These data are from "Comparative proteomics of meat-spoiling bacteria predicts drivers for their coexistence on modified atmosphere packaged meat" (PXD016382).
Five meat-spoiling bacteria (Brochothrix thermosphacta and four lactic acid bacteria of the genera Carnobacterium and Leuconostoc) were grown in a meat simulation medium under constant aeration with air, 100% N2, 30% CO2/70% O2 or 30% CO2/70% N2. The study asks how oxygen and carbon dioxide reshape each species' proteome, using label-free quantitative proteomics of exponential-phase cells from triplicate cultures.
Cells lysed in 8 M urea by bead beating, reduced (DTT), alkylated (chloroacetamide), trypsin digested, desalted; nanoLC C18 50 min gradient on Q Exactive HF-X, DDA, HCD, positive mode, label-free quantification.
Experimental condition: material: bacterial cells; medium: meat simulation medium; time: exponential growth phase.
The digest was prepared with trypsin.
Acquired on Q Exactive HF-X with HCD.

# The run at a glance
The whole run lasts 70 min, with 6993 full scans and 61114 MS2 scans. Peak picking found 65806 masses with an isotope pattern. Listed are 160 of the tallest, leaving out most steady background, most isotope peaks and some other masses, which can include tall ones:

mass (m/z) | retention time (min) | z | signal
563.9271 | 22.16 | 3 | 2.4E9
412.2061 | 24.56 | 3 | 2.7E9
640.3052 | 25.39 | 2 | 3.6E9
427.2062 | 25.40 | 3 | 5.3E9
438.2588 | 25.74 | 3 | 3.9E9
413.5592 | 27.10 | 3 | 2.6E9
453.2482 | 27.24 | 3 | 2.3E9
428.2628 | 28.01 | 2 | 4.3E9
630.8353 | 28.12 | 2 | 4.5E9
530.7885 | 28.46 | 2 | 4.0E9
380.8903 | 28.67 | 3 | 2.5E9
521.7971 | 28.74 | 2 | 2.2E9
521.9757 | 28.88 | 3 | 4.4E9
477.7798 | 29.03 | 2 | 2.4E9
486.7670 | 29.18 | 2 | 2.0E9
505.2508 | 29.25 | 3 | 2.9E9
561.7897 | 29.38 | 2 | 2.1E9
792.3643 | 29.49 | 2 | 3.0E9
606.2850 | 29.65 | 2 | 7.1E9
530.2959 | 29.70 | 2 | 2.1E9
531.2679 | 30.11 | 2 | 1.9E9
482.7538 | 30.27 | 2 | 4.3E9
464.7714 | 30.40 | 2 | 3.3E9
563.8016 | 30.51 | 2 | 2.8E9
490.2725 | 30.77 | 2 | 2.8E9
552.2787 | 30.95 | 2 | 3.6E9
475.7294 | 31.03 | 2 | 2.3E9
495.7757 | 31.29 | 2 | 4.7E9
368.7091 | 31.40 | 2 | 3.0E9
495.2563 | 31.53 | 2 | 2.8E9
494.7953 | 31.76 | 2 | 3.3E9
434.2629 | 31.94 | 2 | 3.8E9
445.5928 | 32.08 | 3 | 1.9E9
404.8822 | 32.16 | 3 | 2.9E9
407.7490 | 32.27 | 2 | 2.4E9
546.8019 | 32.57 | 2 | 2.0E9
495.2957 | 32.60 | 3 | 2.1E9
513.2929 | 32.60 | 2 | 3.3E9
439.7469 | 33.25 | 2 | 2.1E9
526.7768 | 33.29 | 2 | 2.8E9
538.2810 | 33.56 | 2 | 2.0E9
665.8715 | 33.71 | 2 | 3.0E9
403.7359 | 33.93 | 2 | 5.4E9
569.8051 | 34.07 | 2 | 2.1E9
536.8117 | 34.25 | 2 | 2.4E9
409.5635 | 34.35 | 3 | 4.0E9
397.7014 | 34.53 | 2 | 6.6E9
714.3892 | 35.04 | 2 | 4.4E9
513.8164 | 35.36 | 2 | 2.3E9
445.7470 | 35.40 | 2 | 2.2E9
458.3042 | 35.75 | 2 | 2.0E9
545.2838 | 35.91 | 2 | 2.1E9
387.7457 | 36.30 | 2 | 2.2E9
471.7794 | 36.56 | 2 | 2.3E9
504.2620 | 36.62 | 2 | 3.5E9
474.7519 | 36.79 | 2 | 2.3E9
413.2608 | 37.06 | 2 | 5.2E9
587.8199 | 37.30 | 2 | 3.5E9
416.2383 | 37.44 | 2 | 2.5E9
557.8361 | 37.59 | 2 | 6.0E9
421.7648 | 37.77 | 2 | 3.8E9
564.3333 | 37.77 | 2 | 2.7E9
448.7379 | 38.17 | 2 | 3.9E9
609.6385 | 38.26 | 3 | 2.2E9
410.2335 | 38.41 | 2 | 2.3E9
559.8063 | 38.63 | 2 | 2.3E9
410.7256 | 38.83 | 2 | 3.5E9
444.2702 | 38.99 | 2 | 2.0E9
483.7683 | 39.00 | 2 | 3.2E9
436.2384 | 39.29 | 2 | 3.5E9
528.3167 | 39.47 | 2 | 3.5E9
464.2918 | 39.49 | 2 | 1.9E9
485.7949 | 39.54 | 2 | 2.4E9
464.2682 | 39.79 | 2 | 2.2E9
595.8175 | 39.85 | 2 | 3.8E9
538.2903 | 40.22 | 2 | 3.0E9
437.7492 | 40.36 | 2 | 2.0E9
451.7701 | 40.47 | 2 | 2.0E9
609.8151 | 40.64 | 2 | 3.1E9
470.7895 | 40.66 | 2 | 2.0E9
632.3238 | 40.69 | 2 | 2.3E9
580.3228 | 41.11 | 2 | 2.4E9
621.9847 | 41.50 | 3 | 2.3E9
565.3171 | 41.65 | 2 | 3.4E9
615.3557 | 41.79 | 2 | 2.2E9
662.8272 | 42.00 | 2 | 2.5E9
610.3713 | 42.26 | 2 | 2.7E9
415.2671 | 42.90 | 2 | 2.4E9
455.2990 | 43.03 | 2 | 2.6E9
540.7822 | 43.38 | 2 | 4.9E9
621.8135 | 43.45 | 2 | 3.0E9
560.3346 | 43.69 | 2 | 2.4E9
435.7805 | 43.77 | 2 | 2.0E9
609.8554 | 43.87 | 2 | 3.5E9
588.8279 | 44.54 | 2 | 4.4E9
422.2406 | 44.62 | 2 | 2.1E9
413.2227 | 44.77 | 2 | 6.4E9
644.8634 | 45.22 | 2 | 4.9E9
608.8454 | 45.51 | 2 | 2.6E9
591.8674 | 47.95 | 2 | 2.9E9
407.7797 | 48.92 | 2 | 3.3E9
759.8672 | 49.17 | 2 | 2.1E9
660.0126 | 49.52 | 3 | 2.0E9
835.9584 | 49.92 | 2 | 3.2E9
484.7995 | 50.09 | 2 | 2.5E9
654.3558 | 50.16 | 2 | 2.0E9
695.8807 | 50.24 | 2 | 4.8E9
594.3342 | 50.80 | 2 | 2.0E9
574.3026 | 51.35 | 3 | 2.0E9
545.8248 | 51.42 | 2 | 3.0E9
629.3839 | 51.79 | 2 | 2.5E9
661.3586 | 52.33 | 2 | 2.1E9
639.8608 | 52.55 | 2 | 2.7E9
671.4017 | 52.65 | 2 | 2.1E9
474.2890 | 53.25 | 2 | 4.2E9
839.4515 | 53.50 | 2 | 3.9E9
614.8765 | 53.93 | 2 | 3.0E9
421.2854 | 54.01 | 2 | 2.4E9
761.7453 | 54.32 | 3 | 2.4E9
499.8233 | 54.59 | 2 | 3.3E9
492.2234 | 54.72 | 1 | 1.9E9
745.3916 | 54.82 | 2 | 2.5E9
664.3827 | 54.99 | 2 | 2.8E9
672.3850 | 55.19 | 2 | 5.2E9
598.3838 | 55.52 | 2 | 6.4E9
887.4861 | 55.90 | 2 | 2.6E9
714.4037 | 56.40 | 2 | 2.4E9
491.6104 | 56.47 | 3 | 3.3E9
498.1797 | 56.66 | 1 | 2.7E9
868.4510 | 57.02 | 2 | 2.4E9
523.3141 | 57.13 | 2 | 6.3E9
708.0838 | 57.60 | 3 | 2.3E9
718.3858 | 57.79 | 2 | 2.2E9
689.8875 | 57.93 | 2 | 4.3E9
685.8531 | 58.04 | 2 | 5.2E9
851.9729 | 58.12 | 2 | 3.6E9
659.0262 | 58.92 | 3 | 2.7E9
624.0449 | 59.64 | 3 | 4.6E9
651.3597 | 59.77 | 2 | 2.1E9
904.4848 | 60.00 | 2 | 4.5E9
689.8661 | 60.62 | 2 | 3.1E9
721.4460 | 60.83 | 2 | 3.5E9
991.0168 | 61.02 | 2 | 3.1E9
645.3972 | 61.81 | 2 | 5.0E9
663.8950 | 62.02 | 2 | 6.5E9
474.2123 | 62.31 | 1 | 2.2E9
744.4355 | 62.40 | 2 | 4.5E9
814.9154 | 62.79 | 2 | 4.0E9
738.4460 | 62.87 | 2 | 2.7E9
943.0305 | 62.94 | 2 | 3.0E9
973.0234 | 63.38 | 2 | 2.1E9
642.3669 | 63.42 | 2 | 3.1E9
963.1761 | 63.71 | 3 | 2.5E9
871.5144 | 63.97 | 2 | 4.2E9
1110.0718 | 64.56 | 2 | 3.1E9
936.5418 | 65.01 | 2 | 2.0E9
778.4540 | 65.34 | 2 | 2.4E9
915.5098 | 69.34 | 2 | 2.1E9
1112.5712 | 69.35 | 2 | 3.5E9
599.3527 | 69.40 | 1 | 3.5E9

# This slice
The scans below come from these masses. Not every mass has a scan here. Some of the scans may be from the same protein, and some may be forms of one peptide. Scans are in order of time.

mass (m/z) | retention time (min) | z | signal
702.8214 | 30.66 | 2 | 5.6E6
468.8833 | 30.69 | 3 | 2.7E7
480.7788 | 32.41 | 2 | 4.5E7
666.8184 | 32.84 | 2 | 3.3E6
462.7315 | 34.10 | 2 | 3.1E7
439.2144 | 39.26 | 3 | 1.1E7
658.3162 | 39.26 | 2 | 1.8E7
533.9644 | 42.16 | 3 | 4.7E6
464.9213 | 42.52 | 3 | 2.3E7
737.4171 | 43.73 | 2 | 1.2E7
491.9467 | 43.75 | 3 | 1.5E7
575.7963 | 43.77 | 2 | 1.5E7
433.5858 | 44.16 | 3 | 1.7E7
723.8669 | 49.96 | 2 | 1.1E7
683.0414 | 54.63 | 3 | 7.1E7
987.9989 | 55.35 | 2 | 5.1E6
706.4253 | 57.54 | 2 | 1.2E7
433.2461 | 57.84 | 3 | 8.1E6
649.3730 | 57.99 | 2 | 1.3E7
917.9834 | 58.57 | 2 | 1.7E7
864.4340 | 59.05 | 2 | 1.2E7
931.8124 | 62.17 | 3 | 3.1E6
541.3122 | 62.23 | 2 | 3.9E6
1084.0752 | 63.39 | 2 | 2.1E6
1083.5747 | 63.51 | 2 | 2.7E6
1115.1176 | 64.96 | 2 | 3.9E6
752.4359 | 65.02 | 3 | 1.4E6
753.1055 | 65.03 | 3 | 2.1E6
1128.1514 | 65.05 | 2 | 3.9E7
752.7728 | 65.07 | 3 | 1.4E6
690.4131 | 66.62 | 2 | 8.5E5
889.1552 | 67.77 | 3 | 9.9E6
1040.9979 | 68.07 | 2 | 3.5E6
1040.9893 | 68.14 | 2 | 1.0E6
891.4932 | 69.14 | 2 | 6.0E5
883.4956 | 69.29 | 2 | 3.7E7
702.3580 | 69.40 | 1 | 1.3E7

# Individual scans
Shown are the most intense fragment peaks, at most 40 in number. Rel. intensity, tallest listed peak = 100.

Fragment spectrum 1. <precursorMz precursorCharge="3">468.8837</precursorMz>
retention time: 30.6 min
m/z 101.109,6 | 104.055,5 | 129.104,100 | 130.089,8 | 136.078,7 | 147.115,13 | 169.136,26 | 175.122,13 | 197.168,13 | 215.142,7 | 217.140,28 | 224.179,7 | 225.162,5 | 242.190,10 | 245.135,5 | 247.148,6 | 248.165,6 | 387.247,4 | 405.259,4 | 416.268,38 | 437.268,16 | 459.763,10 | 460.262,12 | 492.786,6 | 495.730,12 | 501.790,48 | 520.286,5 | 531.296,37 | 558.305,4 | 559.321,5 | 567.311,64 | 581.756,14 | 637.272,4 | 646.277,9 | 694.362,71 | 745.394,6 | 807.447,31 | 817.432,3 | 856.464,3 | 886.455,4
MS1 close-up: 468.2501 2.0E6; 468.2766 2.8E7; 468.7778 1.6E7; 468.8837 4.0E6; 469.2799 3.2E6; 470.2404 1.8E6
Assignments: 175.122 = y1 | 215.142 = a2 | 495.730 = y8^2 | 581.756 = y10^2 | 637.272 = y11-H2O^2 | 646.277 = y11^2
Top hit: IEGDGGWDDRER (good, 90%)

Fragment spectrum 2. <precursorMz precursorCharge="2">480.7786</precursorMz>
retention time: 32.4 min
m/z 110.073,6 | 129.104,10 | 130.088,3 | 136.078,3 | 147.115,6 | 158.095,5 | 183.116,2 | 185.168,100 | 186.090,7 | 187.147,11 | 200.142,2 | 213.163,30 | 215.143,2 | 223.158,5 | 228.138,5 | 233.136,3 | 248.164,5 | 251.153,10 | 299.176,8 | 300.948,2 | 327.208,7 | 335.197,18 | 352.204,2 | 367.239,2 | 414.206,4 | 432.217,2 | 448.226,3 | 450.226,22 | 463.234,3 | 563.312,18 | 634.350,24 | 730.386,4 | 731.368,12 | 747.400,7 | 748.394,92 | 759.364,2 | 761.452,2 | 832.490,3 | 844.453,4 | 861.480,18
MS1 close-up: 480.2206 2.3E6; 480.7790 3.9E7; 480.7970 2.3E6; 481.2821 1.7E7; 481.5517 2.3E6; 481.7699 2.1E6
Assignments: 129.104 = y1-H2O | 130.088 = y1-NH3 | 147.115 = y1 | 158.095 = internal-NA-CO | 185.168 = a2 | 186.090 = internal-NA | 200.142 = internal-LN-CO | 213.163 = b2 | 228.138 = internal-LN | 248.164 = y2 | 299.176 = internal-LNA | 327.208 = b3 | 335.197 = y3 | 414.206 = internal-NAID | 432.217 = y4-H2O | 450.226 = y4 | 563.312 = y5 | 634.350 = y6 | 730.386 = y7-H2O | 731.368 = y7-NH3 | 748.394 = y7 | 844.453 = y8-NH3 | 861.480 = y8
Top hit: VLNAIDSTK (firm, 99%)

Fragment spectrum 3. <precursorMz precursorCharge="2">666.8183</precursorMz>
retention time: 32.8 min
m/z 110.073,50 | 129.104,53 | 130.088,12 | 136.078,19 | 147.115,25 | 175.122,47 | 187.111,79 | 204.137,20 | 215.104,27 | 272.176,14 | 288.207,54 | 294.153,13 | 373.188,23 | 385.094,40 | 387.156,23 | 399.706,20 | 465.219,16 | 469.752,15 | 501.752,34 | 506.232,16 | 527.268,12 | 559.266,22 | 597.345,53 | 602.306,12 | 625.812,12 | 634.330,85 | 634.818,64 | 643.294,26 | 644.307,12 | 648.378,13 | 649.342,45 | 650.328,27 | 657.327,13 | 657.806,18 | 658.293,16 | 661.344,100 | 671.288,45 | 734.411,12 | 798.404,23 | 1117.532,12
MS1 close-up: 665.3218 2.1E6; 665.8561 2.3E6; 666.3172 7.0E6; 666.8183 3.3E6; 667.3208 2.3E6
Assignments: 110.073 = immonium H | 129.104 = y1-H2O | 130.088 = y1-NH3 | 147.115 = y1 | 187.111 = a2 | 204.137 = y2 | 215.104 = b2 | 387.156 = b4 | 399.706 = y7^2 | 465.219 = y4 | 469.752 = y9-CH4SO^2 | 501.752 = y9^2 | 527.268 = y10-CH4SO^2 | 559.266 = y10^2 | 597.345 = y6-CH4SO | 643.294 = a6 | 657.806 = parent-NH3^2 | 661.344 = y6 | 671.288 = b6 | 798.404 = y7 | 1117.532 = y10
Top hit: DVDGFHPVNM[+15.9949]GK selected as M+1 (firm, 99%)

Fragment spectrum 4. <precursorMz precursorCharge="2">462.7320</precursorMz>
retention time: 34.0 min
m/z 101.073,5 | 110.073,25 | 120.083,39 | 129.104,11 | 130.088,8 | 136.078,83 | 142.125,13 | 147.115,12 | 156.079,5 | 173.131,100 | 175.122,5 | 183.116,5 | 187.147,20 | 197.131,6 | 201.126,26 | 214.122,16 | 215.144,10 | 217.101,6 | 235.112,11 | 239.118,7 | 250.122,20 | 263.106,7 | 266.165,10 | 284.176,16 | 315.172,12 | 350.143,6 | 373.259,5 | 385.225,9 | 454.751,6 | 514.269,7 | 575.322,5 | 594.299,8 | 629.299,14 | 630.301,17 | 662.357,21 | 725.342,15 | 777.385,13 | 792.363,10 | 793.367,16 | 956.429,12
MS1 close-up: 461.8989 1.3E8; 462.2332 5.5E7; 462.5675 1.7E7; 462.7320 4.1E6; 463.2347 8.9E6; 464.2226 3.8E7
Assignments: 120.083 = immonium F | 175.122 = y1 | 235.112 = a2 | 263.106 = b2 | 350.143 = b3 | 373.259 = y3 | 575.322 = y5 | 662.357 = y6 | 777.385 = y7
Top hit: FDSSDVVR (firm, 99%)

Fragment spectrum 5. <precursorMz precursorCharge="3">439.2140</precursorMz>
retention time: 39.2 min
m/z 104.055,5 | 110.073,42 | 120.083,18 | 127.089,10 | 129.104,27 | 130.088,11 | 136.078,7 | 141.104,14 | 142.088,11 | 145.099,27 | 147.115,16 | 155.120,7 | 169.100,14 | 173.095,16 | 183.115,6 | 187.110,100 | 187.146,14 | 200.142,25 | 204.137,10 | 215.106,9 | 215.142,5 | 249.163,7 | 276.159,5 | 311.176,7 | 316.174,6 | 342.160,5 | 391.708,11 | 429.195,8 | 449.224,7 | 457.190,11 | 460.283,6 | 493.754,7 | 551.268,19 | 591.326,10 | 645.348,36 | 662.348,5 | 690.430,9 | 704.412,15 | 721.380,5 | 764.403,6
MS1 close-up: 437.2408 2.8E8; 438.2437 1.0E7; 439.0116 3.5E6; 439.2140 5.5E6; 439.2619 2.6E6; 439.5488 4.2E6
Assignments: 104.055 = immonium M | 110.073 = immonium H | 120.083 = immonium F | 129.104 = y1-H2O | 130.088 = y1-NH3 | 147.115 = y1 | 187.110 = a2 | 204.137 = y2 | 215.106 = b2 | 311.176 = internal-PVN | 342.160 = internal-GFH | 391.708 = y7^2 | 449.224 = y4 | 457.190 = internal-DGFH | 493.754 = y9^2 | 551.268 = y10^2 | 645.348 = y6
Top hit: DVDGFHPVNMGK (firm, 99%)

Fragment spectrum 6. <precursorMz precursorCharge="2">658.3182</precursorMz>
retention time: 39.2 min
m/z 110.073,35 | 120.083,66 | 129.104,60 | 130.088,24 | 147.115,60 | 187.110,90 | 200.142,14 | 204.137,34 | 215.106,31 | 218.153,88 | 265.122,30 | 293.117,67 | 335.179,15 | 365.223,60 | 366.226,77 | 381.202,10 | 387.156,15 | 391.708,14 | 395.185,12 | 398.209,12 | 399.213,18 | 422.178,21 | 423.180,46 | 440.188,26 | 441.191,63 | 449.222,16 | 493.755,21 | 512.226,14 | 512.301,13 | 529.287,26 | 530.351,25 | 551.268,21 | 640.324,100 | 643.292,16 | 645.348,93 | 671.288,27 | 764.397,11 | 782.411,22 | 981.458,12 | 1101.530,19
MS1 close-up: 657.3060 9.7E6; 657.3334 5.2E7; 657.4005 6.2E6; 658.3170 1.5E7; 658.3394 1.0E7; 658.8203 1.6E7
The same neutral mass as scan 5, at another charge and at about the same time. Recurring here: scan 5's b2, y1, y2, y4, y6, y7^2, y9^2 and y10^2.
Assignments: 110.073 = immonium H | 120.083 = immonium F | 129.104 = y1-H2O | 130.088 = y1-NH3 | 147.115 = y1 | 187.110 = a2 | 204.137 = y2 | 215.106 = b2 | 335.179 = y3 | 387.156 = b4 | 391.708 = y7^2 | 449.222 = y4 | 493.755 = y9^2 | 551.268 = y10^2 | 643.292 = a6 | 645.348 = y6 | 671.288 = b6 | 782.411 = y7 | 981.458 = b9 | 1101.530 = y10
Top hit: DVDGFHPVNMGK (firm, 99%)

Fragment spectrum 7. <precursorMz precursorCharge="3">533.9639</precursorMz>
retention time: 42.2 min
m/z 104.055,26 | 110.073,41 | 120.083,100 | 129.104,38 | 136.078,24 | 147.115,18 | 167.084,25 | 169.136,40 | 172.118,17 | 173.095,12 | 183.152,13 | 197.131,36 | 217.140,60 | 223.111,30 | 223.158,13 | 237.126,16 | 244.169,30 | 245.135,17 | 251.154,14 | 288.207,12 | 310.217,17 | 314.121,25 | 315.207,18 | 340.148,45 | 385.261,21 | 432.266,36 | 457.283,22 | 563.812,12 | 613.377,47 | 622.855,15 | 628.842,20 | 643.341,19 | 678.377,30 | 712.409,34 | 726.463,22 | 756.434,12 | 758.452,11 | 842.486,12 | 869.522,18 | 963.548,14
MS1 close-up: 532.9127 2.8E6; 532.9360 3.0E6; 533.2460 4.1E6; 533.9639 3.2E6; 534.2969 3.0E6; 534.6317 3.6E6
Assignments: 104.055 = immonium M | 217.140 = a2 | 245.135 = b2 | 385.261 = y3 | 613.377 = y5 | 628.842 = y11^2 | 678.377 = y12^2 | 842.486 = y7
Top hit: MIVNGDKTQIDLPR (good, 90%)

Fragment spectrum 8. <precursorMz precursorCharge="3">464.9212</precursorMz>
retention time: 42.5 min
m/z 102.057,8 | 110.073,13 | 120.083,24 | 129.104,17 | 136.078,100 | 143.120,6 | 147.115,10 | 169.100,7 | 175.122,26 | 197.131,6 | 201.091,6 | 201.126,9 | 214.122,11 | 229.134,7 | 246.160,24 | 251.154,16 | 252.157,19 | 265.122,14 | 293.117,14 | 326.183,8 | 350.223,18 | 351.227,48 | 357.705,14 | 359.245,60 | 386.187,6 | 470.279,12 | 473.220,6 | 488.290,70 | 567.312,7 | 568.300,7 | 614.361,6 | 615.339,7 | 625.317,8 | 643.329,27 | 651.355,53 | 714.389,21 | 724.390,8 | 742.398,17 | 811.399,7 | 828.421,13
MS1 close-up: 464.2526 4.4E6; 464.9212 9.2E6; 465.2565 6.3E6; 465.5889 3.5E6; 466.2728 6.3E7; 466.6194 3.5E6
Assignments: 102.057 = immonium E | 110.073 = immonium H | 120.083 = immonium F | 136.078 = immonium Y | 175.122 = y1 | 201.126 = internal-SL | 229.134 = y2-NH3 | 246.160 = y2 | 265.122 = internal-YE-CO | 293.117 = internal-YE | 326.183 = y5^2 | 359.245 = y3 | 386.187 = b3 | 470.279 = y4-H2O | 473.220 = b4 | 488.290 = y4 | 568.300 = b5-H2O | 625.317 = b6-H2O | 643.329 = b6 | 651.355 = y5 | 724.390 = b7-H2O | 742.398 = b7
Top hit: FTHSLGVYEIAR (firm, 99%)

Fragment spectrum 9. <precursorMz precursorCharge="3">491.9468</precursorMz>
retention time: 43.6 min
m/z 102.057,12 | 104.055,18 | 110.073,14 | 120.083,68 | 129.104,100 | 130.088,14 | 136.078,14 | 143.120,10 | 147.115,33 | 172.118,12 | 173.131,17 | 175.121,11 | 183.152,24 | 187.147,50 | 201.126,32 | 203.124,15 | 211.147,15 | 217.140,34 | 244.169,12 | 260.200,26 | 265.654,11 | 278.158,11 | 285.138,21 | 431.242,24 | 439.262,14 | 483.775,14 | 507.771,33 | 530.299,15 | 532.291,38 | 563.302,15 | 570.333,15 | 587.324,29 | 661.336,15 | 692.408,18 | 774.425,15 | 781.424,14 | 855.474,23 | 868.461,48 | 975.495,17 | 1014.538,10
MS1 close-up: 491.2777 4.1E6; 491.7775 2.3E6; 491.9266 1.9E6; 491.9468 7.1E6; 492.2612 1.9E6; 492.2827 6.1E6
Assignments: 120.083 = immonium F | 129.104 = y1-H2O | 130.088 = y1-NH3 | 147.115 = y1 | 265.654 = y6^2 | 530.299 = y6 | 570.333 = b5 | 587.324 = y7 | 774.425 = b7
Top hit: KNDIVFGIGPAGTGK (good, 90%)

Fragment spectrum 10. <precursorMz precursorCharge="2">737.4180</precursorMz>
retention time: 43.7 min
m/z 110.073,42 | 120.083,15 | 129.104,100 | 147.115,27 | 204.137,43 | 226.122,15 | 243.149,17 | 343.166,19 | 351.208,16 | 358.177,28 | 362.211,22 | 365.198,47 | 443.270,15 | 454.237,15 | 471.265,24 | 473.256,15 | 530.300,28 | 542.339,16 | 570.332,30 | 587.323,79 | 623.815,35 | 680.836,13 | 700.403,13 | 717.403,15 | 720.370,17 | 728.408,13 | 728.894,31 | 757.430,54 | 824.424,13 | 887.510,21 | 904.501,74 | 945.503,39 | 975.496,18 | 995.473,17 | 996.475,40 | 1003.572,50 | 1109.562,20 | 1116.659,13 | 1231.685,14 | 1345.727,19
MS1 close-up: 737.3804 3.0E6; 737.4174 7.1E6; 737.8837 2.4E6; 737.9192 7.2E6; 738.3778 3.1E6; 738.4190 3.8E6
The same neutral mass as scan 9, in a different charge state and at about the same time. The peaks in common include that scan's b5, y1, y6 and y7.
Assignments: 120.083 = immonium F | 129.104 = y1-H2O | 147.115 = y1 | 204.137 = y2 | 226.122 = b2-NH3 | 243.149 = b2 | 343.166 = internal-NDI | 358.177 = b3 | 362.211 = y4 | 443.270 = a4 | 454.237 = b4-NH3 | 471.265 = b4 | 530.300 = y6 | 542.339 = a5 | 570.332 = b5 | 587.323 = y7 | 700.403 = y8 | 717.403 = b6 | 728.408 = parent-H2O^2 | 757.430 = y9 | 887.510 = b8 | 904.501 = y10 | 1003.572 = y11 | 1116.659 = y12 | 1231.685 = y13 | 1345.727 = y14
Top hit: KNDIVFGIGPAGTGK (firm, 99%)

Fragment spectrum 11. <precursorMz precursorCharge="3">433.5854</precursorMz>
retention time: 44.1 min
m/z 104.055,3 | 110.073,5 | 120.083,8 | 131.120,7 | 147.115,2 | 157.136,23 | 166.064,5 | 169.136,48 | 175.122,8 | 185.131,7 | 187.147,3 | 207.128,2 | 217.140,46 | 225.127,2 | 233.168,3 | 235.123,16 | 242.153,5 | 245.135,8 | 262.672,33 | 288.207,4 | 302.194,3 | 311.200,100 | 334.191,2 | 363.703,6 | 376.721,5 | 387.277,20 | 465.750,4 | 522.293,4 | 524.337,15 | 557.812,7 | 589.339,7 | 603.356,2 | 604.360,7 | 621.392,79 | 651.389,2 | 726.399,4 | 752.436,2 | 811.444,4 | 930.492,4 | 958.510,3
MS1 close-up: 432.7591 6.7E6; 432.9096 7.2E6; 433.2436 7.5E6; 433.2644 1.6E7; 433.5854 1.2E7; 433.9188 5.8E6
Assignments: 110.073 = immonium H | 120.083 = immonium F | 157.136 = a2 | 175.122 = y1 | 185.131 = b2 | 363.703 = y6^2 | 465.750 = y8^2 | 522.293 = y9^2 | 557.812 = y10^2 | 589.339 = y5 | 726.399 = y6 | 930.492 = y8
Top hit: AIALGFHSVVER (firm, 99%)

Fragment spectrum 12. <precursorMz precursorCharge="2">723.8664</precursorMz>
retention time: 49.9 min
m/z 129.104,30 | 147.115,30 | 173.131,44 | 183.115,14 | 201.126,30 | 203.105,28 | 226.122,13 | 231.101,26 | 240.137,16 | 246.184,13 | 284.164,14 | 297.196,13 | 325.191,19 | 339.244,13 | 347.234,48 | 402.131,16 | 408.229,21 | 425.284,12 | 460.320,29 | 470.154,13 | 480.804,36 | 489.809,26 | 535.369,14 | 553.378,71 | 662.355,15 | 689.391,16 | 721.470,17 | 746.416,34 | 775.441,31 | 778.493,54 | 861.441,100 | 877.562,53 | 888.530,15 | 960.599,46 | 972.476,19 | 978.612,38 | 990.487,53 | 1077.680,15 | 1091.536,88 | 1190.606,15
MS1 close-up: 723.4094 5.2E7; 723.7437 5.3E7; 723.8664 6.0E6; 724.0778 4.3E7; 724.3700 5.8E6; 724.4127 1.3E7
Assignments: 231.101 = a2 | 470.154 = b4-H2O | 662.355 = y6 | 775.441 = y7 | 888.530 = y8
Top hit: EENDAILSDLATR (good, 90%)

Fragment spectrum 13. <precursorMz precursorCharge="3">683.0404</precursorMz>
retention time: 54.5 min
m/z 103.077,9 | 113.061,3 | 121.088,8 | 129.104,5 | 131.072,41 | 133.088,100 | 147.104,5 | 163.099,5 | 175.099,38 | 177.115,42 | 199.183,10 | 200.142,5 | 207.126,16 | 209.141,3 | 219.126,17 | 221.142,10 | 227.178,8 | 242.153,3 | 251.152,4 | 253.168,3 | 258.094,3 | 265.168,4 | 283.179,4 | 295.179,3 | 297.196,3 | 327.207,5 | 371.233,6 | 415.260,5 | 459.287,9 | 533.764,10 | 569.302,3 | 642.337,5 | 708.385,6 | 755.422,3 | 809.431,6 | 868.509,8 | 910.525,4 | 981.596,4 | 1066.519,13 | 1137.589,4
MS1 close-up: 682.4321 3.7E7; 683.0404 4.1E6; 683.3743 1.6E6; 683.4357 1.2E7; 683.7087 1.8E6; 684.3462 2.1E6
Assignments: 129.104 = y1-H2O | 199.183 = a2 | 227.178 = b2 | 533.764 = y9^2 | 708.385 = y6 | 809.431 = y7 | 868.509 = b8 | 981.596 = b9 | 1066.519 = y9
Top hit: LLIGKPDMIPC[+57.0215]TPYGIMK (good, 90%)

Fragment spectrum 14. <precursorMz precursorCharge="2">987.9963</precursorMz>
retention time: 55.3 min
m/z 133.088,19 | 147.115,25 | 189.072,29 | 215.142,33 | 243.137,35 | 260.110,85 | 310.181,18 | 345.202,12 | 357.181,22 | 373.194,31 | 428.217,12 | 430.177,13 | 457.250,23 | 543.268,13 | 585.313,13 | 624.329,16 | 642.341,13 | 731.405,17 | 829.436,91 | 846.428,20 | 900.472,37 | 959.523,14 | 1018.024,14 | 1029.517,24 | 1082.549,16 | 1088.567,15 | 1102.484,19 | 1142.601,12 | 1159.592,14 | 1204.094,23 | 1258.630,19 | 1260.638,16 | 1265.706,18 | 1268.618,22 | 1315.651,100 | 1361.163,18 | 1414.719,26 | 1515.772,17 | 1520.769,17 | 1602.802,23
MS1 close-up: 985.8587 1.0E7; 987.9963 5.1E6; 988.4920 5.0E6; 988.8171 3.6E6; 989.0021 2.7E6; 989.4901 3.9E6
Assignments: 147.115 = y1 | 189.072 = b2 | 260.110 = b3 | 310.181 = y2 | 345.202 = a4 | 373.194 = b4 | 457.250 = y3 | 543.268 = b6-H2O | 585.313 = y4 | 642.341 = b7-H2O | 829.436 = y6 | 900.472 = y7 | 1029.517 = y8 | 1258.630 = y10 | 1315.651 = y11 | 1414.719 = y12 | 1515.772 = y13 | 1602.802 = y14
Top hit: GMALSTVGTQEAPFQFYK (firm, 99%)

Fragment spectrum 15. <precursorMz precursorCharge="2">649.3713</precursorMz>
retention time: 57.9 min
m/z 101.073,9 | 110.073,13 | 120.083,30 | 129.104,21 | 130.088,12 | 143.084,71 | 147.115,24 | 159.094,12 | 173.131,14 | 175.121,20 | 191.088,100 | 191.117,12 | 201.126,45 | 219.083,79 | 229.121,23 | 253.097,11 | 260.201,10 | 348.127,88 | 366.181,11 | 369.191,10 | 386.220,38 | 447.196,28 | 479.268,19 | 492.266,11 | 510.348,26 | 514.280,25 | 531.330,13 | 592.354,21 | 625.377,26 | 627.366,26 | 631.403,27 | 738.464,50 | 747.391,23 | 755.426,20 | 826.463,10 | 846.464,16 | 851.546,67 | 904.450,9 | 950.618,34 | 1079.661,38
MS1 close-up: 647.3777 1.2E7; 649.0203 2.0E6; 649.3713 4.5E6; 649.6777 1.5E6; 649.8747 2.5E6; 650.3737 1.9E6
Assignments: 110.073 = immonium H | 129.104 = y1-H2O | 130.088 = y1-NH3 | 147.115 = y1 | 191.088 = a2 | 201.126 = internal-EV-CO | 219.083 = b2 | 229.121 = internal-EV | 253.097 = internal-DH | 260.201 = y2 | 348.127 = b3 | 366.181 = internal-LDH | 447.196 = b4 | 479.268 = internal-ILDH | 510.348 = y4 | 531.330 = y9-H2O^2 | 625.377 = y5 | 738.464 = y6 | 851.546 = y7 | 950.618 = y8 | 1079.661 = y9
Top hit: SMEVILDHLLK (firm, 99%)

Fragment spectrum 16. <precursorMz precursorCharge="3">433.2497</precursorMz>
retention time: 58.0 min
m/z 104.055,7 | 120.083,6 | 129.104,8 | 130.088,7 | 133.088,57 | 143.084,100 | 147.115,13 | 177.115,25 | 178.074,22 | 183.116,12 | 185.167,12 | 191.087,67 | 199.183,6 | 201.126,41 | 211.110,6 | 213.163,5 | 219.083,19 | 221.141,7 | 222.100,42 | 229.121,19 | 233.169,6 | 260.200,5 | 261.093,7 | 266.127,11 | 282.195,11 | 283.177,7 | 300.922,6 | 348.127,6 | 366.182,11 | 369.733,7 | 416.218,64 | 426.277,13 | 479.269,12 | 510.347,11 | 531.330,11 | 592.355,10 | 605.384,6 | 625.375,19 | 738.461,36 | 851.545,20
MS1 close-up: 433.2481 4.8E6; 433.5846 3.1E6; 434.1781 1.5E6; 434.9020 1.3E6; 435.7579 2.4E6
Same neutral mass as scan 15, at another charge and at about the same time. Recurring here: that scan's b2, b3, y1, y2, y4, y5, y6 and y7.
Assignments: 104.055 = immonium M | 129.104 = y1-H2O | 130.088 = y1-NH3 | 147.115 = y1 | 191.087 = a2 | 219.083 = b2 | 260.200 = y2 | 348.127 = b3 | 366.182 = internal-LDH | 369.733 = y6^2 | 426.277 = y7^2 | 479.269 = internal-ILDH | 510.347 = y4 | 531.330 = y9-H2O^2 | 625.375 = y5 | 738.461 = y6 | 851.545 = y7
Top hit: SMEVILDHLLK (firm, 99%)

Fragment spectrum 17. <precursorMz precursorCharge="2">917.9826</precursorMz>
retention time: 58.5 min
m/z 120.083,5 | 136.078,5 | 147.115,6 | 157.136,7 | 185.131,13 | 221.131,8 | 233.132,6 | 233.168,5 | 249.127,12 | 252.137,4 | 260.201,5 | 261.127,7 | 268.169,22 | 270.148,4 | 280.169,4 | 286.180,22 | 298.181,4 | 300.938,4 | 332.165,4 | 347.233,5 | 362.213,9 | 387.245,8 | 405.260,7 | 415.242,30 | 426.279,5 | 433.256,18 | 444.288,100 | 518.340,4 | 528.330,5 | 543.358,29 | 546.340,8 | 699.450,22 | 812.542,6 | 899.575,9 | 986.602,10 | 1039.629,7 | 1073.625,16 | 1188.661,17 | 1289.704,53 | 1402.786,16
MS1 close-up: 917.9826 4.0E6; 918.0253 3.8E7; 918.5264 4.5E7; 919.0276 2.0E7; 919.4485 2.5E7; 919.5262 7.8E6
Assignments: 136.078 = immonium Y | 147.115 = y1 | 233.132 = a2 | 261.127 = b2 | 332.165 = b3
Top hit: YPATISEAELLEEIEK (tentative, 60%) or other (tentative, 40%)

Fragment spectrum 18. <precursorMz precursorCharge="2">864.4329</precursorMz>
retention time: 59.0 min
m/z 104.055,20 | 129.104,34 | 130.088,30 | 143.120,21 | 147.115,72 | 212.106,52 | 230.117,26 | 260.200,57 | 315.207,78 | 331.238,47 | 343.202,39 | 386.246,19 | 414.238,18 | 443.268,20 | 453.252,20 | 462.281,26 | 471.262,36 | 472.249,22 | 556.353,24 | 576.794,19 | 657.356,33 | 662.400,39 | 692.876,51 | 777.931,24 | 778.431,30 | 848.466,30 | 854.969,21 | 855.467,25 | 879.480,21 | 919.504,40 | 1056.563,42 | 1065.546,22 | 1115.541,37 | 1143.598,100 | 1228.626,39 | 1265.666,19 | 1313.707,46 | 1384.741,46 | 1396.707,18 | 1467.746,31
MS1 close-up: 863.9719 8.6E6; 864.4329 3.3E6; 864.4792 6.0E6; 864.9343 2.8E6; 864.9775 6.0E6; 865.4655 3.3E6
Assignments: 1115.541 = y8 | 1228.626 = y9
Top hit: LDDGVLNTYFTQWR (tentative, 60%) or other (tentative, 40%)

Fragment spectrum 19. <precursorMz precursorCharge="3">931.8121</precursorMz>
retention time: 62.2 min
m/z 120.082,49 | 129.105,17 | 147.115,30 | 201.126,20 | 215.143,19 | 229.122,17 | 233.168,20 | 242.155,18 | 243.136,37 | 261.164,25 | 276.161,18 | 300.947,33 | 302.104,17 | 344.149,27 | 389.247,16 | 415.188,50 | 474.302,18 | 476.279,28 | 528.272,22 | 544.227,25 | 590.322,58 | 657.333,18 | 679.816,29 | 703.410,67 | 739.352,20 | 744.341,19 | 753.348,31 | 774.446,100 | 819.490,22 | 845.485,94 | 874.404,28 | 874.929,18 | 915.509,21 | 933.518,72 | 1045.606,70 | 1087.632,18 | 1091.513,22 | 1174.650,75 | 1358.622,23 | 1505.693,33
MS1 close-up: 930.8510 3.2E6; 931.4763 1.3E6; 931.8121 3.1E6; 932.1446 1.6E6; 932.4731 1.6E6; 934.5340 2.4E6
Assignments: 120.082 = immonium F | 129.105 = y1-H2O | 147.115 = y1 | 201.126 = a2 | 215.143 = internal-LE-CO | 229.122 = b2 | 233.168 = internal-FI-CO | 243.136 = internal-LE | 261.164 = internal-FI | 276.161 = y2 | 302.104 = internal-DDA | 344.149 = b3 | 389.247 = y3 | 415.188 = b4 | 476.279 = y4 | 528.272 = b5 | 590.322 = y5 | 679.816 = b12^2 | 703.410 = y6 | 744.341 = b7 | 753.348 = b13^2 | 774.446 = y7 | 845.485 = y8 | 874.404 = b15^2 | 1045.606 = y10 | 1174.650 = y11 | 1358.622 = b12 | 1505.693 = b13
Top hit: IDDALESQNKEDFIELSAALNSLEK selected as M+1 (firm, 99%)

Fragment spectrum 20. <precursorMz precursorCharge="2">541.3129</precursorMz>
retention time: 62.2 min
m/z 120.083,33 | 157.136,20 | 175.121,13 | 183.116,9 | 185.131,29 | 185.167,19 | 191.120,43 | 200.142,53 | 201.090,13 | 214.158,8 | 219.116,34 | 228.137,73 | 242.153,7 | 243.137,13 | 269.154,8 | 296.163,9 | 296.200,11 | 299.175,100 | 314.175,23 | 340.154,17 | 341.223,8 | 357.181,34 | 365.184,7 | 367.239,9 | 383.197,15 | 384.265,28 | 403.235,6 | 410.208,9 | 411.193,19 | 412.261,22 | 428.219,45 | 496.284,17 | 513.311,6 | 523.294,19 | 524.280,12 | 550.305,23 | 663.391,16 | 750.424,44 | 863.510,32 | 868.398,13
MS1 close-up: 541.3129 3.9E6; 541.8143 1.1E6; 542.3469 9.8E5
Assignments: 120.083 = immonium F | 175.121 = y1 | 191.120 = a2 | 219.116 = b2 | 403.235 = y3 | 550.305 = y4 | 663.391 = y5 | 750.424 = y6 | 863.510 = y7
Top hit: AFLSLFLDR (firm, 99%)

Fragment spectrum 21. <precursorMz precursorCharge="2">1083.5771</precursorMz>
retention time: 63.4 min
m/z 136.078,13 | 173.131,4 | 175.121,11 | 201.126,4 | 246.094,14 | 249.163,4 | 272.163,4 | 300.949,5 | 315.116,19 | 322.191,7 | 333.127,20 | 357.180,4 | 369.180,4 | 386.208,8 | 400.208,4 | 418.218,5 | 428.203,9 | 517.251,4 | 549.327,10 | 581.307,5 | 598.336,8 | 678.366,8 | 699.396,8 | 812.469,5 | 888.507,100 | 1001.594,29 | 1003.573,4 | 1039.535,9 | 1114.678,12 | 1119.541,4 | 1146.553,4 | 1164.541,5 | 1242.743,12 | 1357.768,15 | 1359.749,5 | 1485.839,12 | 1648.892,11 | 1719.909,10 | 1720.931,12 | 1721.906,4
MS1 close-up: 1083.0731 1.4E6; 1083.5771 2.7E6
Assignments: 136.078 = immonium Y | 173.131 = internal-SI-CO | 175.121 = y1 | 201.126 = internal-SI | 246.094 = b2 | 272.163 = internal-SIA | 315.116 = b3-H2O | 322.191 = y2 | 333.127 = b3 | 357.180 = internal-DQI | 386.208 = internal-NSIA | 428.203 = b4-H2O | 517.251 = b5 | 549.327 = y9-NH3^2 | 678.366 = y5 | 888.507 = y7 | 1001.594 = y8 | 1114.678 = y9 | 1164.541 = b10 | 1242.743 = y10 | 1357.768 = y11 | 1485.839 = y12 | 1648.892 = y13
Top hit: MNSIAYQDQILPIEQVFR selected as M+1 (tentative, 50%) or MNSIAYQDQLLPIEQVFR selected as M+1 (tentative, 50%)

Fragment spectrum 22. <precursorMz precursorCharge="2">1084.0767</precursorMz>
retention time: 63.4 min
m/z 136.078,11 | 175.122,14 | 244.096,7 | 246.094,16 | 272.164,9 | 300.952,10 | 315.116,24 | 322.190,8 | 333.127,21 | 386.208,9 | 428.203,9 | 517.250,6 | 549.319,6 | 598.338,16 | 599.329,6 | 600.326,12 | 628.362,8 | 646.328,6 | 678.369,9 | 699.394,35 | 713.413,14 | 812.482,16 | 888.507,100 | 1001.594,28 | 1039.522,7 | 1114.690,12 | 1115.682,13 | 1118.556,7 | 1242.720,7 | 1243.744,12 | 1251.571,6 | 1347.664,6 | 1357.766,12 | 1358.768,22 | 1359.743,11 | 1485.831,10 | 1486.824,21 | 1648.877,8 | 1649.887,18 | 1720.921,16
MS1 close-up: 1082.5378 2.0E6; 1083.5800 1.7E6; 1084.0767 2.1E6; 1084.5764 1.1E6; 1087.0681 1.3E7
Assignments: 136.078 = immonium Y | 175.122 = y1 | 244.096 = internal-QD | 246.094 = b2 | 272.164 = internal-SIA | 315.116 = b3-H2O | 322.190 = y2 | 333.127 = b3 | 386.208 = internal-NSIA | 428.203 = b4-H2O | 517.250 = b5 | 549.319 = y4 | 678.369 = y5 | 888.507 = y7 | 1001.594 = y8 | 1114.690 = y9 | 1242.720 = y10 | 1357.766 = y11 | 1358.768 = y11 M+1 | 1485.831 = y12 | 1486.824 = y12 M+1 | 1648.877 = y13 | 1649.887 = y13 M+1
Top hit: MNSIAYQDQILPIEQVFR selected as M+2 (tentative, 50%) or MNSIAYQDQLLPIEQVFR selected as M+2 (tentative, 50%)

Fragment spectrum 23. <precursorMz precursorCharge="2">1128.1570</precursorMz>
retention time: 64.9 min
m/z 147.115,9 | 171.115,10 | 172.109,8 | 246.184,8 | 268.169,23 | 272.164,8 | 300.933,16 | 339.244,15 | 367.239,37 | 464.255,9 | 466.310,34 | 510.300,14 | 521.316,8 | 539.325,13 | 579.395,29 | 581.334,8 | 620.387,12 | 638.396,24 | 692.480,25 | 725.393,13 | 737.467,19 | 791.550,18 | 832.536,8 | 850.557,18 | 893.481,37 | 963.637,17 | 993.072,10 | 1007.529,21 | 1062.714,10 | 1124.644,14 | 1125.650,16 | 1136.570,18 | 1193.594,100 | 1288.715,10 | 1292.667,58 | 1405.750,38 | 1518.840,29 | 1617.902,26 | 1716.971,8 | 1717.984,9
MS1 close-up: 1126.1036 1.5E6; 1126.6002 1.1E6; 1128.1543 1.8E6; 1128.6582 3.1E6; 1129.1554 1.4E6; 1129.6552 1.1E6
Assignments: 147.115 = y1 | 171.115 = b2 | 246.184 = y2 | 268.169 = internal-PGL | 272.164 = b3 | 367.239 = internal-PGLV | 466.310 = internal-PGLVV | 510.300 = y4 | 521.316 = b6-H2O | 539.325 = b6 | 579.395 = internal-PGLVVL | 620.387 = b7-H2O | 638.396 = b7 | 725.393 = y6 | 737.467 = b8 | 832.536 = b9-H2O | 850.557 = b9 | 893.481 = y8 | 963.637 = b10 | 1007.529 = y9 | 1062.714 = b11 | 1136.570 = y10 | 1193.594 = y11 | 1292.667 = y12 | 1405.750 = y13 | 1518.840 = y14 | 1617.902 = y15 | 1716.971 = y16 | 1717.984 = y16 M+1
Top hit: GITPGLVVLLVGENPASQTYVK (firm, 99%)

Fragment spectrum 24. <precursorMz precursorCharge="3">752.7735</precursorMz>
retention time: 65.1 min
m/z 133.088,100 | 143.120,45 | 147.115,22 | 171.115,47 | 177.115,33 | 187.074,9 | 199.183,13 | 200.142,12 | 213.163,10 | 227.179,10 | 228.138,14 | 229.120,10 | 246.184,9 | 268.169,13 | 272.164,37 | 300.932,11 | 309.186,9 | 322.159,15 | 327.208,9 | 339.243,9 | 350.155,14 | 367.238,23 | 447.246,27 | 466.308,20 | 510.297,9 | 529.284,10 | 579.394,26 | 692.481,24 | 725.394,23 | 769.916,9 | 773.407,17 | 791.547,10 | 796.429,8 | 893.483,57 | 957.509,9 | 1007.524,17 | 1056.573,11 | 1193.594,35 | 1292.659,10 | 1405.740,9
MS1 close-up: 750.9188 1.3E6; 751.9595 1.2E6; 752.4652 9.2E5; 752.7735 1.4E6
Assignments: 143.120 = a2 | 147.115 = y1 | 171.115 = b2 | 187.074 = internal-GE | 199.183 = internal-LL-CO | 213.163 = internal-LV | 227.179 = internal-LL | 246.184 = y2 | 268.169 = internal-PGL | 272.164 = b3 | 367.238 = internal-PGLV | 447.246 = y8^2 | 466.308 = internal-PGLVV | 510.297 = y4 | 579.394 = internal-PGLVVL | 725.394 = y6 | 796.429 = y7 | 893.483 = y8 | 1007.524 = y9 | 1193.594 = y11 | 1292.659 = y12 | 1405.740 = y13
Top hit: GITPGLVVLLVGENPASQTYVK selected as M+1 (firm, 99%)

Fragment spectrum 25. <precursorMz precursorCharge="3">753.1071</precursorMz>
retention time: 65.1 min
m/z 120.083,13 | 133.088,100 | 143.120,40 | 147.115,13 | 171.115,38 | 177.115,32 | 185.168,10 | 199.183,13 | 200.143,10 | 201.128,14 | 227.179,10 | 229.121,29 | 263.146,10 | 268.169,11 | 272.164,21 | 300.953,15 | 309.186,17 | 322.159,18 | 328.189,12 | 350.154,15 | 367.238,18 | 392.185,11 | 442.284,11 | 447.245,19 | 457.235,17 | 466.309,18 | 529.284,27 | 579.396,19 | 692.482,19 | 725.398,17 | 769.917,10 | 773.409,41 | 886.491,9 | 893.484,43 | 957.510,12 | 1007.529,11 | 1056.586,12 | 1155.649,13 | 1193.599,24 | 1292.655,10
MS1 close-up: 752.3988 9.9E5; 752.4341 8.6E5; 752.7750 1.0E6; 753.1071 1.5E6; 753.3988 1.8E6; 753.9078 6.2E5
Assignments: 143.120 = a2 | 147.115 = y1 | 171.115 = b2 | 268.169 = internal-PGL | 272.164 = b3 | 367.238 = internal-PGLV | 447.245 = y8^2 | 466.309 = internal-PGLVV | 579.396 = internal-PGLVVL | 725.398 = y6 | 893.484 = y8 | 1007.529 = y9 | 1193.599 = y11 | 1292.655 = y12
Top hit: GITPGLVVLLVGENPASQTYVK selected as M+2 (good, 90%)

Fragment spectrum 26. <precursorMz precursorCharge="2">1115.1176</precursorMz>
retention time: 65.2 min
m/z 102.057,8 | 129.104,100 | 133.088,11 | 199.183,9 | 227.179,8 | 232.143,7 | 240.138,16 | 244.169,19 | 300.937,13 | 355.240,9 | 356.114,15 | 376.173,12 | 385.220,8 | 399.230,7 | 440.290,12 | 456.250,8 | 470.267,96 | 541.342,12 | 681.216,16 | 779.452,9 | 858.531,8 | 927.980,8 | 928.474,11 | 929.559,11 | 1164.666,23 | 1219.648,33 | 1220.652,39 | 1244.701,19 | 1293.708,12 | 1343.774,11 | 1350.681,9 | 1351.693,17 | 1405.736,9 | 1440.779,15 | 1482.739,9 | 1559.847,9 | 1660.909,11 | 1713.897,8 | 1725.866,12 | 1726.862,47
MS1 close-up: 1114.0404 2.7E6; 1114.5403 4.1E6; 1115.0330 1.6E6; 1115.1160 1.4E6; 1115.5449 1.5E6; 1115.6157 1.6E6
Assignments: 102.057 = immonium E | 129.104 = y1-H2O | 199.183 = a2 | 227.179 = b2 | 244.169 = y2 | 399.230 = b4 | 440.290 = y4 | 541.342 = y5 | 929.559 = y9 | 1244.701 = y12 | 1343.774 = y13 | 1559.847 = y15 | 1660.909 = y16
Top hit: LIGDVATSEVSEVAGFLTPVPK (good, 90%)

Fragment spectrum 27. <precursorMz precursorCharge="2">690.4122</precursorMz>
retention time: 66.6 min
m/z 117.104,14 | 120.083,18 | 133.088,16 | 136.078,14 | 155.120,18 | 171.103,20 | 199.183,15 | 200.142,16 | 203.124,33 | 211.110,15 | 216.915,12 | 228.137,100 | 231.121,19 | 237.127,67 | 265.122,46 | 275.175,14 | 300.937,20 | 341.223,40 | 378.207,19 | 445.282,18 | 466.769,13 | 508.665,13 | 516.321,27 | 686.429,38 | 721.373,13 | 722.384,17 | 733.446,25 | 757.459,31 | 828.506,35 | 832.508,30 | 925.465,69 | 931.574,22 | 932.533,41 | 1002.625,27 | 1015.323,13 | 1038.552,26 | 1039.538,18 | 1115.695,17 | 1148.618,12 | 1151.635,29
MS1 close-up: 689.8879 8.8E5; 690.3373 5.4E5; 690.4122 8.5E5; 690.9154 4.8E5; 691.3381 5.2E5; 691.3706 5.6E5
Assignments: 136.078 = immonium Y | 237.127 = a2 | 265.122 = b2 | 378.207 = b3 | 733.446 = y7 | 832.508 = y8 | 931.574 = y9 | 1002.625 = y10 | 1115.695 = y11
Top hit: TYLAVVMAISALK (tentative, 55%) or TYLAVVMAIASLK (speculative, 25%) or other (speculative, 20%)

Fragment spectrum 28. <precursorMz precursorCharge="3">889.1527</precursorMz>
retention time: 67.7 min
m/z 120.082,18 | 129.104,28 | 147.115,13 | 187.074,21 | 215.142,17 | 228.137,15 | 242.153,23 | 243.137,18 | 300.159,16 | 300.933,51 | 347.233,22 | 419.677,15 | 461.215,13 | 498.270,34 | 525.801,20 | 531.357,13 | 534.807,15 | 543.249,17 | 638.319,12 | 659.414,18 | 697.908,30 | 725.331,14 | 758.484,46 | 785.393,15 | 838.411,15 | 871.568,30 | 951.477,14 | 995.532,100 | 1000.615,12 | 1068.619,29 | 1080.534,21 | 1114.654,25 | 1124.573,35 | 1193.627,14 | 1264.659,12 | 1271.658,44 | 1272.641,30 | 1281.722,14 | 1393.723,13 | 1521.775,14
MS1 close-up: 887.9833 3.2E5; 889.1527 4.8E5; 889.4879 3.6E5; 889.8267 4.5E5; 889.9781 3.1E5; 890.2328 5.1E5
Assignments: 120.082 = immonium F | 129.104 = y1-H2O | 147.115 = y1 | 215.142 = a2 | 243.137 = b2 | 498.270 = y8^2 | 525.801 = b10-H2O^2 | 534.807 = b10^2 | 638.319 = y5 | 697.908 = b13^2 | 785.393 = y6 | 995.532 = y8 | 1124.573 = y9 | 1271.658 = y10 | 1281.722 = b12
Top hit: EIIKPASISEVNLFEPLFNEFTK (good, 90%)

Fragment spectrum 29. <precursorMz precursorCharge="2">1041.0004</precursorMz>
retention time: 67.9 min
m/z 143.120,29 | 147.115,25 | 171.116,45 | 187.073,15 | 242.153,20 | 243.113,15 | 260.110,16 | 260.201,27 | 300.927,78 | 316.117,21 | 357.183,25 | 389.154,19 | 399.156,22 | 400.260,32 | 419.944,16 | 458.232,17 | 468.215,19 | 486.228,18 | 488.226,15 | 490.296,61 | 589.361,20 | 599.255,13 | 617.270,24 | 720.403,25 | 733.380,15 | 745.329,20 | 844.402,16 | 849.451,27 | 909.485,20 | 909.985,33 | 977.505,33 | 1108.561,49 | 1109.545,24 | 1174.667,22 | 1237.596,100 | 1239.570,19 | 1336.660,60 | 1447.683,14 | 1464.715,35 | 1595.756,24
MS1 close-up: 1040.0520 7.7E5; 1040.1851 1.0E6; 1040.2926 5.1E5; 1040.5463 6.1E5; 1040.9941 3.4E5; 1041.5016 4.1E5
Assignments: 143.120 = a2 | 147.115 = y1 | 171.116 = b2 | 187.073 = internal-AD | 242.153 = b3 | 260.110 = internal-MQ | 260.201 = y2 | 316.117 = internal-ADE | 357.183 = b4 | 389.154 = internal-EMQ | 458.232 = a5 | 468.215 = b5-H2O | 486.228 = b5 | 488.226 = internal-EMQV | 490.296 = y4 | 589.361 = y5 | 599.255 = b6-H2O | 617.270 = b6 | 720.403 = y6 | 745.329 = b7 | 844.402 = b8 | 849.451 = y7 | 977.505 = y8 | 1108.561 = y9 | 1237.596 = y10 | 1336.660 = y11 | 1447.683 = y12-NH3 | 1464.715 = y12 | 1595.756 = y13
Top hit: GLADEMQVEMQEMVTELK (firm, 99%)

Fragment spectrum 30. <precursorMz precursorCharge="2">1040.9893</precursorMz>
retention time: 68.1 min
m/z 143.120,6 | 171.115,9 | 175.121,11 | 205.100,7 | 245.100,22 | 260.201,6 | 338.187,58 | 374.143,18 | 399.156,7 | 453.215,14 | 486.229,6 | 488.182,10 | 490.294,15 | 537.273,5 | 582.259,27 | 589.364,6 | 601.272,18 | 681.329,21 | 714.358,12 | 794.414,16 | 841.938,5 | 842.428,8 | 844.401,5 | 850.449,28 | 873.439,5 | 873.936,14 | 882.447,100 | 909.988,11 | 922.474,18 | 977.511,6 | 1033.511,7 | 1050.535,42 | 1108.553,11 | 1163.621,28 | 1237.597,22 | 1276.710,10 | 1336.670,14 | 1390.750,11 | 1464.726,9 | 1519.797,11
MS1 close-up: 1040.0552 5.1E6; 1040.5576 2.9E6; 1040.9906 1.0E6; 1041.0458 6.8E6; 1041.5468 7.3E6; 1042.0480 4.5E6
Same precursor as scan 29 and at about the same time. The peaks in common include that scan's y2, y4, y5, y8, y9, y10, y11 and y12.
Assignments: 143.120 = a2 | 171.115 = b2 | 260.201 = y2 | 486.229 = b5 | 490.294 = y4 | 589.364 = y5 | 844.401 = b8 | 977.511 = y8 | 1108.553 = y9 | 1237.597 = y10 | 1336.670 = y11 | 1464.726 = y12
Top hit: GLADEMQVEMQEMVTELK (good, 90%)
Probably co-isolated: FGIPM[+15.9949]ENLIQQLVEDYR [z=2] - 175.121 = y1 | 205.100 = b2 | 338.187 = y2 | 453.215 = y3 | 582.259 = y4 | 681.329 = y5 | 794.414 = y6 | 922.474 = y7 | 1050.535 = y8 | 1163.621 = y9 | 1276.710 = y10 | 1390.750 = y11 | 1519.797 = y12

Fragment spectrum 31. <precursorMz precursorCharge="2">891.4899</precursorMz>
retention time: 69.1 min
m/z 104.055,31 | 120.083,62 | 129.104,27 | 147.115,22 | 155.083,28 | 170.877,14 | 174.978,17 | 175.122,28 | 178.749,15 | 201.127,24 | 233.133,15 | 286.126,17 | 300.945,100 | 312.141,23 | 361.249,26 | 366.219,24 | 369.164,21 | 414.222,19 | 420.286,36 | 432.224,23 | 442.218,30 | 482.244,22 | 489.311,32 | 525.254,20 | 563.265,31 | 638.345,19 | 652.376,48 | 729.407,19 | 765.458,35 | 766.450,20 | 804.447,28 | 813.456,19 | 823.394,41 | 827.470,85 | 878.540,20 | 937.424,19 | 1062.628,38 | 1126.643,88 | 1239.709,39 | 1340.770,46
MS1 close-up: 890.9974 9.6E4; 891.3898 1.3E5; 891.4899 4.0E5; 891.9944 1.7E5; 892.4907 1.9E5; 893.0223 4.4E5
Assignments: 104.055 = immonium M | 129.104 = a2 | 147.115 = y1 | 286.126 = internal-GPM | 361.249 = y3 | 414.222 = a5 | 442.218 = b5 | 489.311 = y4 | 525.254 = b6-H2O | 638.345 = b7-H2O | 652.376 = y5 | 765.458 = y6 | 804.447 = y14-H2O^2 | 813.456 = y14^2 | 878.540 = y7 | 1062.628 = y9-CH4SO | 1126.643 = y9 | 1239.709 = y10 | 1340.770 = y11
Top hit: GVGPMTITM[+15.9949]LLYQTIK (firm, 99%)

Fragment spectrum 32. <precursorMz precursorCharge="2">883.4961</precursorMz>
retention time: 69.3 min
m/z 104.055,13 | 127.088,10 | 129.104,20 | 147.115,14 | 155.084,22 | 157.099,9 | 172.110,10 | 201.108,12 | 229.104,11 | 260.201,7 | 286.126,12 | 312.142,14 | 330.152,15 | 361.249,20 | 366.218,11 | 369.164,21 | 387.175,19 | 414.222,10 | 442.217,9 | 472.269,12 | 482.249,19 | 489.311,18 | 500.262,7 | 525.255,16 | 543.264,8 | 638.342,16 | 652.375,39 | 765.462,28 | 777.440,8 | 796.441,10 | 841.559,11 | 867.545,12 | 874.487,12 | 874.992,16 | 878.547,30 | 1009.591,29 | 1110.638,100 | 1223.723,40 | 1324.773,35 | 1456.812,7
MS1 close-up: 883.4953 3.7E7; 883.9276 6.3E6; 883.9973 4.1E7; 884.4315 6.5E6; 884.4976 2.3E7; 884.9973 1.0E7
Against scan 31, this peptide measures about 15.99 Da lighter. Recurring here: that scan's b5, y1, y3, y4, y5, y6 and y7. Shifted by that mass: that scan's y9 to 1110.638, y10 to 1223.723, y11 to 1324.773.
Assignments: 104.055 = immonium M | 127.088 = internal-GP-CO | 129.104 = a2 | 147.115 = y1 | 155.084 = internal-GP | 157.099 = b2 | 201.108 = internal-PM-CO | 229.104 = internal-PM | 260.201 = y2 | 286.126 = internal-GPM | 312.142 = internal-PMT-H2O | 330.152 = internal-PMT | 361.249 = y3 | 387.175 = internal-GPMT | 414.222 = a5 | 442.217 = b5 | 489.311 = y4 | 525.255 = b6-H2O | 543.264 = b6 | 638.342 = b7-H2O | 652.375 = y5 | 765.462 = y6 | 796.441 = y14-H2O^2 | 874.487 = parent-H2O^2 | 874.992 = parent-H2O^2 M+1 | 878.547 = y7 | 1009.591 = y8 | 1110.638 = y9 | 1223.723 = y10 | 1324.773 = y11
Top hit: GVGPMTITMLLYQTIK (firm, 99%)

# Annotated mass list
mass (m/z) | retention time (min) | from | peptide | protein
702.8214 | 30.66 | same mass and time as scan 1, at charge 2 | IEGDGGWDDRER | a variant or close relative of HD domain-containing protein (A0AAW8REZ6)
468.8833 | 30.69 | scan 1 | IEGDGGWDDRER | a variant or close relative of HD domain-containing protein (A0AAW8REZ6)
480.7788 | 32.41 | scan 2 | VLNAIDSTK | folD
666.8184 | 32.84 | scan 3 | DVDGFHPVNM[+15.9949]GK selected as M+1 | folD
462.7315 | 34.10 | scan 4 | FDSSDVVR | PhoH-like protein (A0A2R8A032)
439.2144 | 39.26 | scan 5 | DVDGFHPVNMGK | folD
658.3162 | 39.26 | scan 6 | DVDGFHPVNMGK | folD
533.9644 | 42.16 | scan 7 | MIVNGDKTQIDLPR | PhoH-like protein (A0A2R8A032)
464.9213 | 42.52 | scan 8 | FTHSLGVYEIAR | HD domain-containing protein (A0AAW8REZ6)
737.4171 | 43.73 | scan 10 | KNDIVFGIGPAGTGK | PhoH-like protein (A0A2R8A032)
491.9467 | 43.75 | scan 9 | KNDIVFGIGPAGTGK | PhoH-like protein (A0A2R8A032)
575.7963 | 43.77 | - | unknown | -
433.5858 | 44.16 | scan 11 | AIALGFHSVVER | folD
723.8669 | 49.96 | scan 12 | EENDAILSDLATR | HD domain-containing protein (A0AAW8REZ6)
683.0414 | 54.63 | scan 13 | LLIGKPDMIPC[+57.0215]TPYGIMK | folD
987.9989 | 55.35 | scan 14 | GMALSTVGTQEAPFQFYK | UPF0302 protein CKN69_10440 (A0A7Z8G3L5)
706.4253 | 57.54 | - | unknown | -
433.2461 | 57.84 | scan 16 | SMEVILDHLLK | HD domain-containing protein (A0AAW8REZ6)
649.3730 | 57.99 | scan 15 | SMEVILDHLLK | HD domain-containing protein (A0AAW8REZ6)
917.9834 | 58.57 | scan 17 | YPATISEAELLEEIEK (uncertain) | folD, if the peptide is right
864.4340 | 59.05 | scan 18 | LDDGVLNTYFTQWR (uncertain) | HD domain-containing protein (A0AAW8REZ6), if the peptide is right
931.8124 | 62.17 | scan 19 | IDDALESQNKEDFIELSAALNSLEK selected as M+1 | UPF0302 protein CKN69_10440 (A0A7Z8G3L5)
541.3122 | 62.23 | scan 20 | AFLSLFLDR | a variant or close relative of UPF0302 protein CKN69_10440 (A0A7Z8G3L5)
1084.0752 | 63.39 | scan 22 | MNSIAYQDQILPIEQVFR selected as M+2 (I or L uncertain) | HD domain-containing protein (A0AAW8REZ6)
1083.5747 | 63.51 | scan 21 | MNSIAYQDQILPIEQVFR selected as M+1 (I or L uncertain) | HD domain-containing protein (A0AAW8REZ6)
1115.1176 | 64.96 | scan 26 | LIGDVATSEVSEVAGFLTPVPK | folD
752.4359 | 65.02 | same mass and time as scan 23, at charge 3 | GITPGLVVLLVGENPASQTYVK | folD
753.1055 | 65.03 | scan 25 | GITPGLVVLLVGENPASQTYVK selected as M+2 | folD
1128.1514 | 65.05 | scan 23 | GITPGLVVLLVGENPASQTYVK | folD
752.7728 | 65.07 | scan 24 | GITPGLVVLLVGENPASQTYVK selected as M+1 | folD
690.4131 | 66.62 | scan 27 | TYLAVVMAISALK (uncertain) | PhoH-like protein (A0A2R8A032), if the peptide is right
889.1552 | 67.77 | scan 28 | EIIKPASISEVNLFEPLFNEFTK | HD domain-containing protein (A0AAW8REZ6)
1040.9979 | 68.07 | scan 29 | GLADEMQVEMQEMVTELK | folD
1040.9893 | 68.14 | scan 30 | GLADEMQVEMQEMVTELK | folD
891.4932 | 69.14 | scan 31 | GVGPMTITM[+15.9949]LLYQTIK | folD
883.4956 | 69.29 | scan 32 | GVGPMTITMLLYQTIK | folD
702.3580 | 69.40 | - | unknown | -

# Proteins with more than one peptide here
- Scans 1, 8, 12, 15, 16, 21, 22 and 28: 6 peptides of HD domain-containing protein (MX635_09790, A0AAW8REZ6) or of its close relatives. Scan 18 may belong here too.
- Scans 2, 3, 5, 6, 11, 13, 23, 24, 25, 26, 29, 30, 31 and 32: 8 peptides of Bifunctional protein FolD (folD, A0A2R8A1L9). These scans cover residues 10-27, 30-51, 57-68, 109-147 and 239-276 of its 284 residues. Scan 17 may belong here too.
- Scans 4, 7, 9 and 10: 3 peptides of PhoH-like protein (CKN69_09720, A0A2R8A032). These scans cover residues 130-144, 261-274 and 298-305 of its 332 residues. Scan 27 may belong here too.
- Scans 14, 19 and 20: 3 peptides of UPF0302 protein CKN69_10440 (CKN69_10440, A0A7Z8G3L5) or of its close relatives.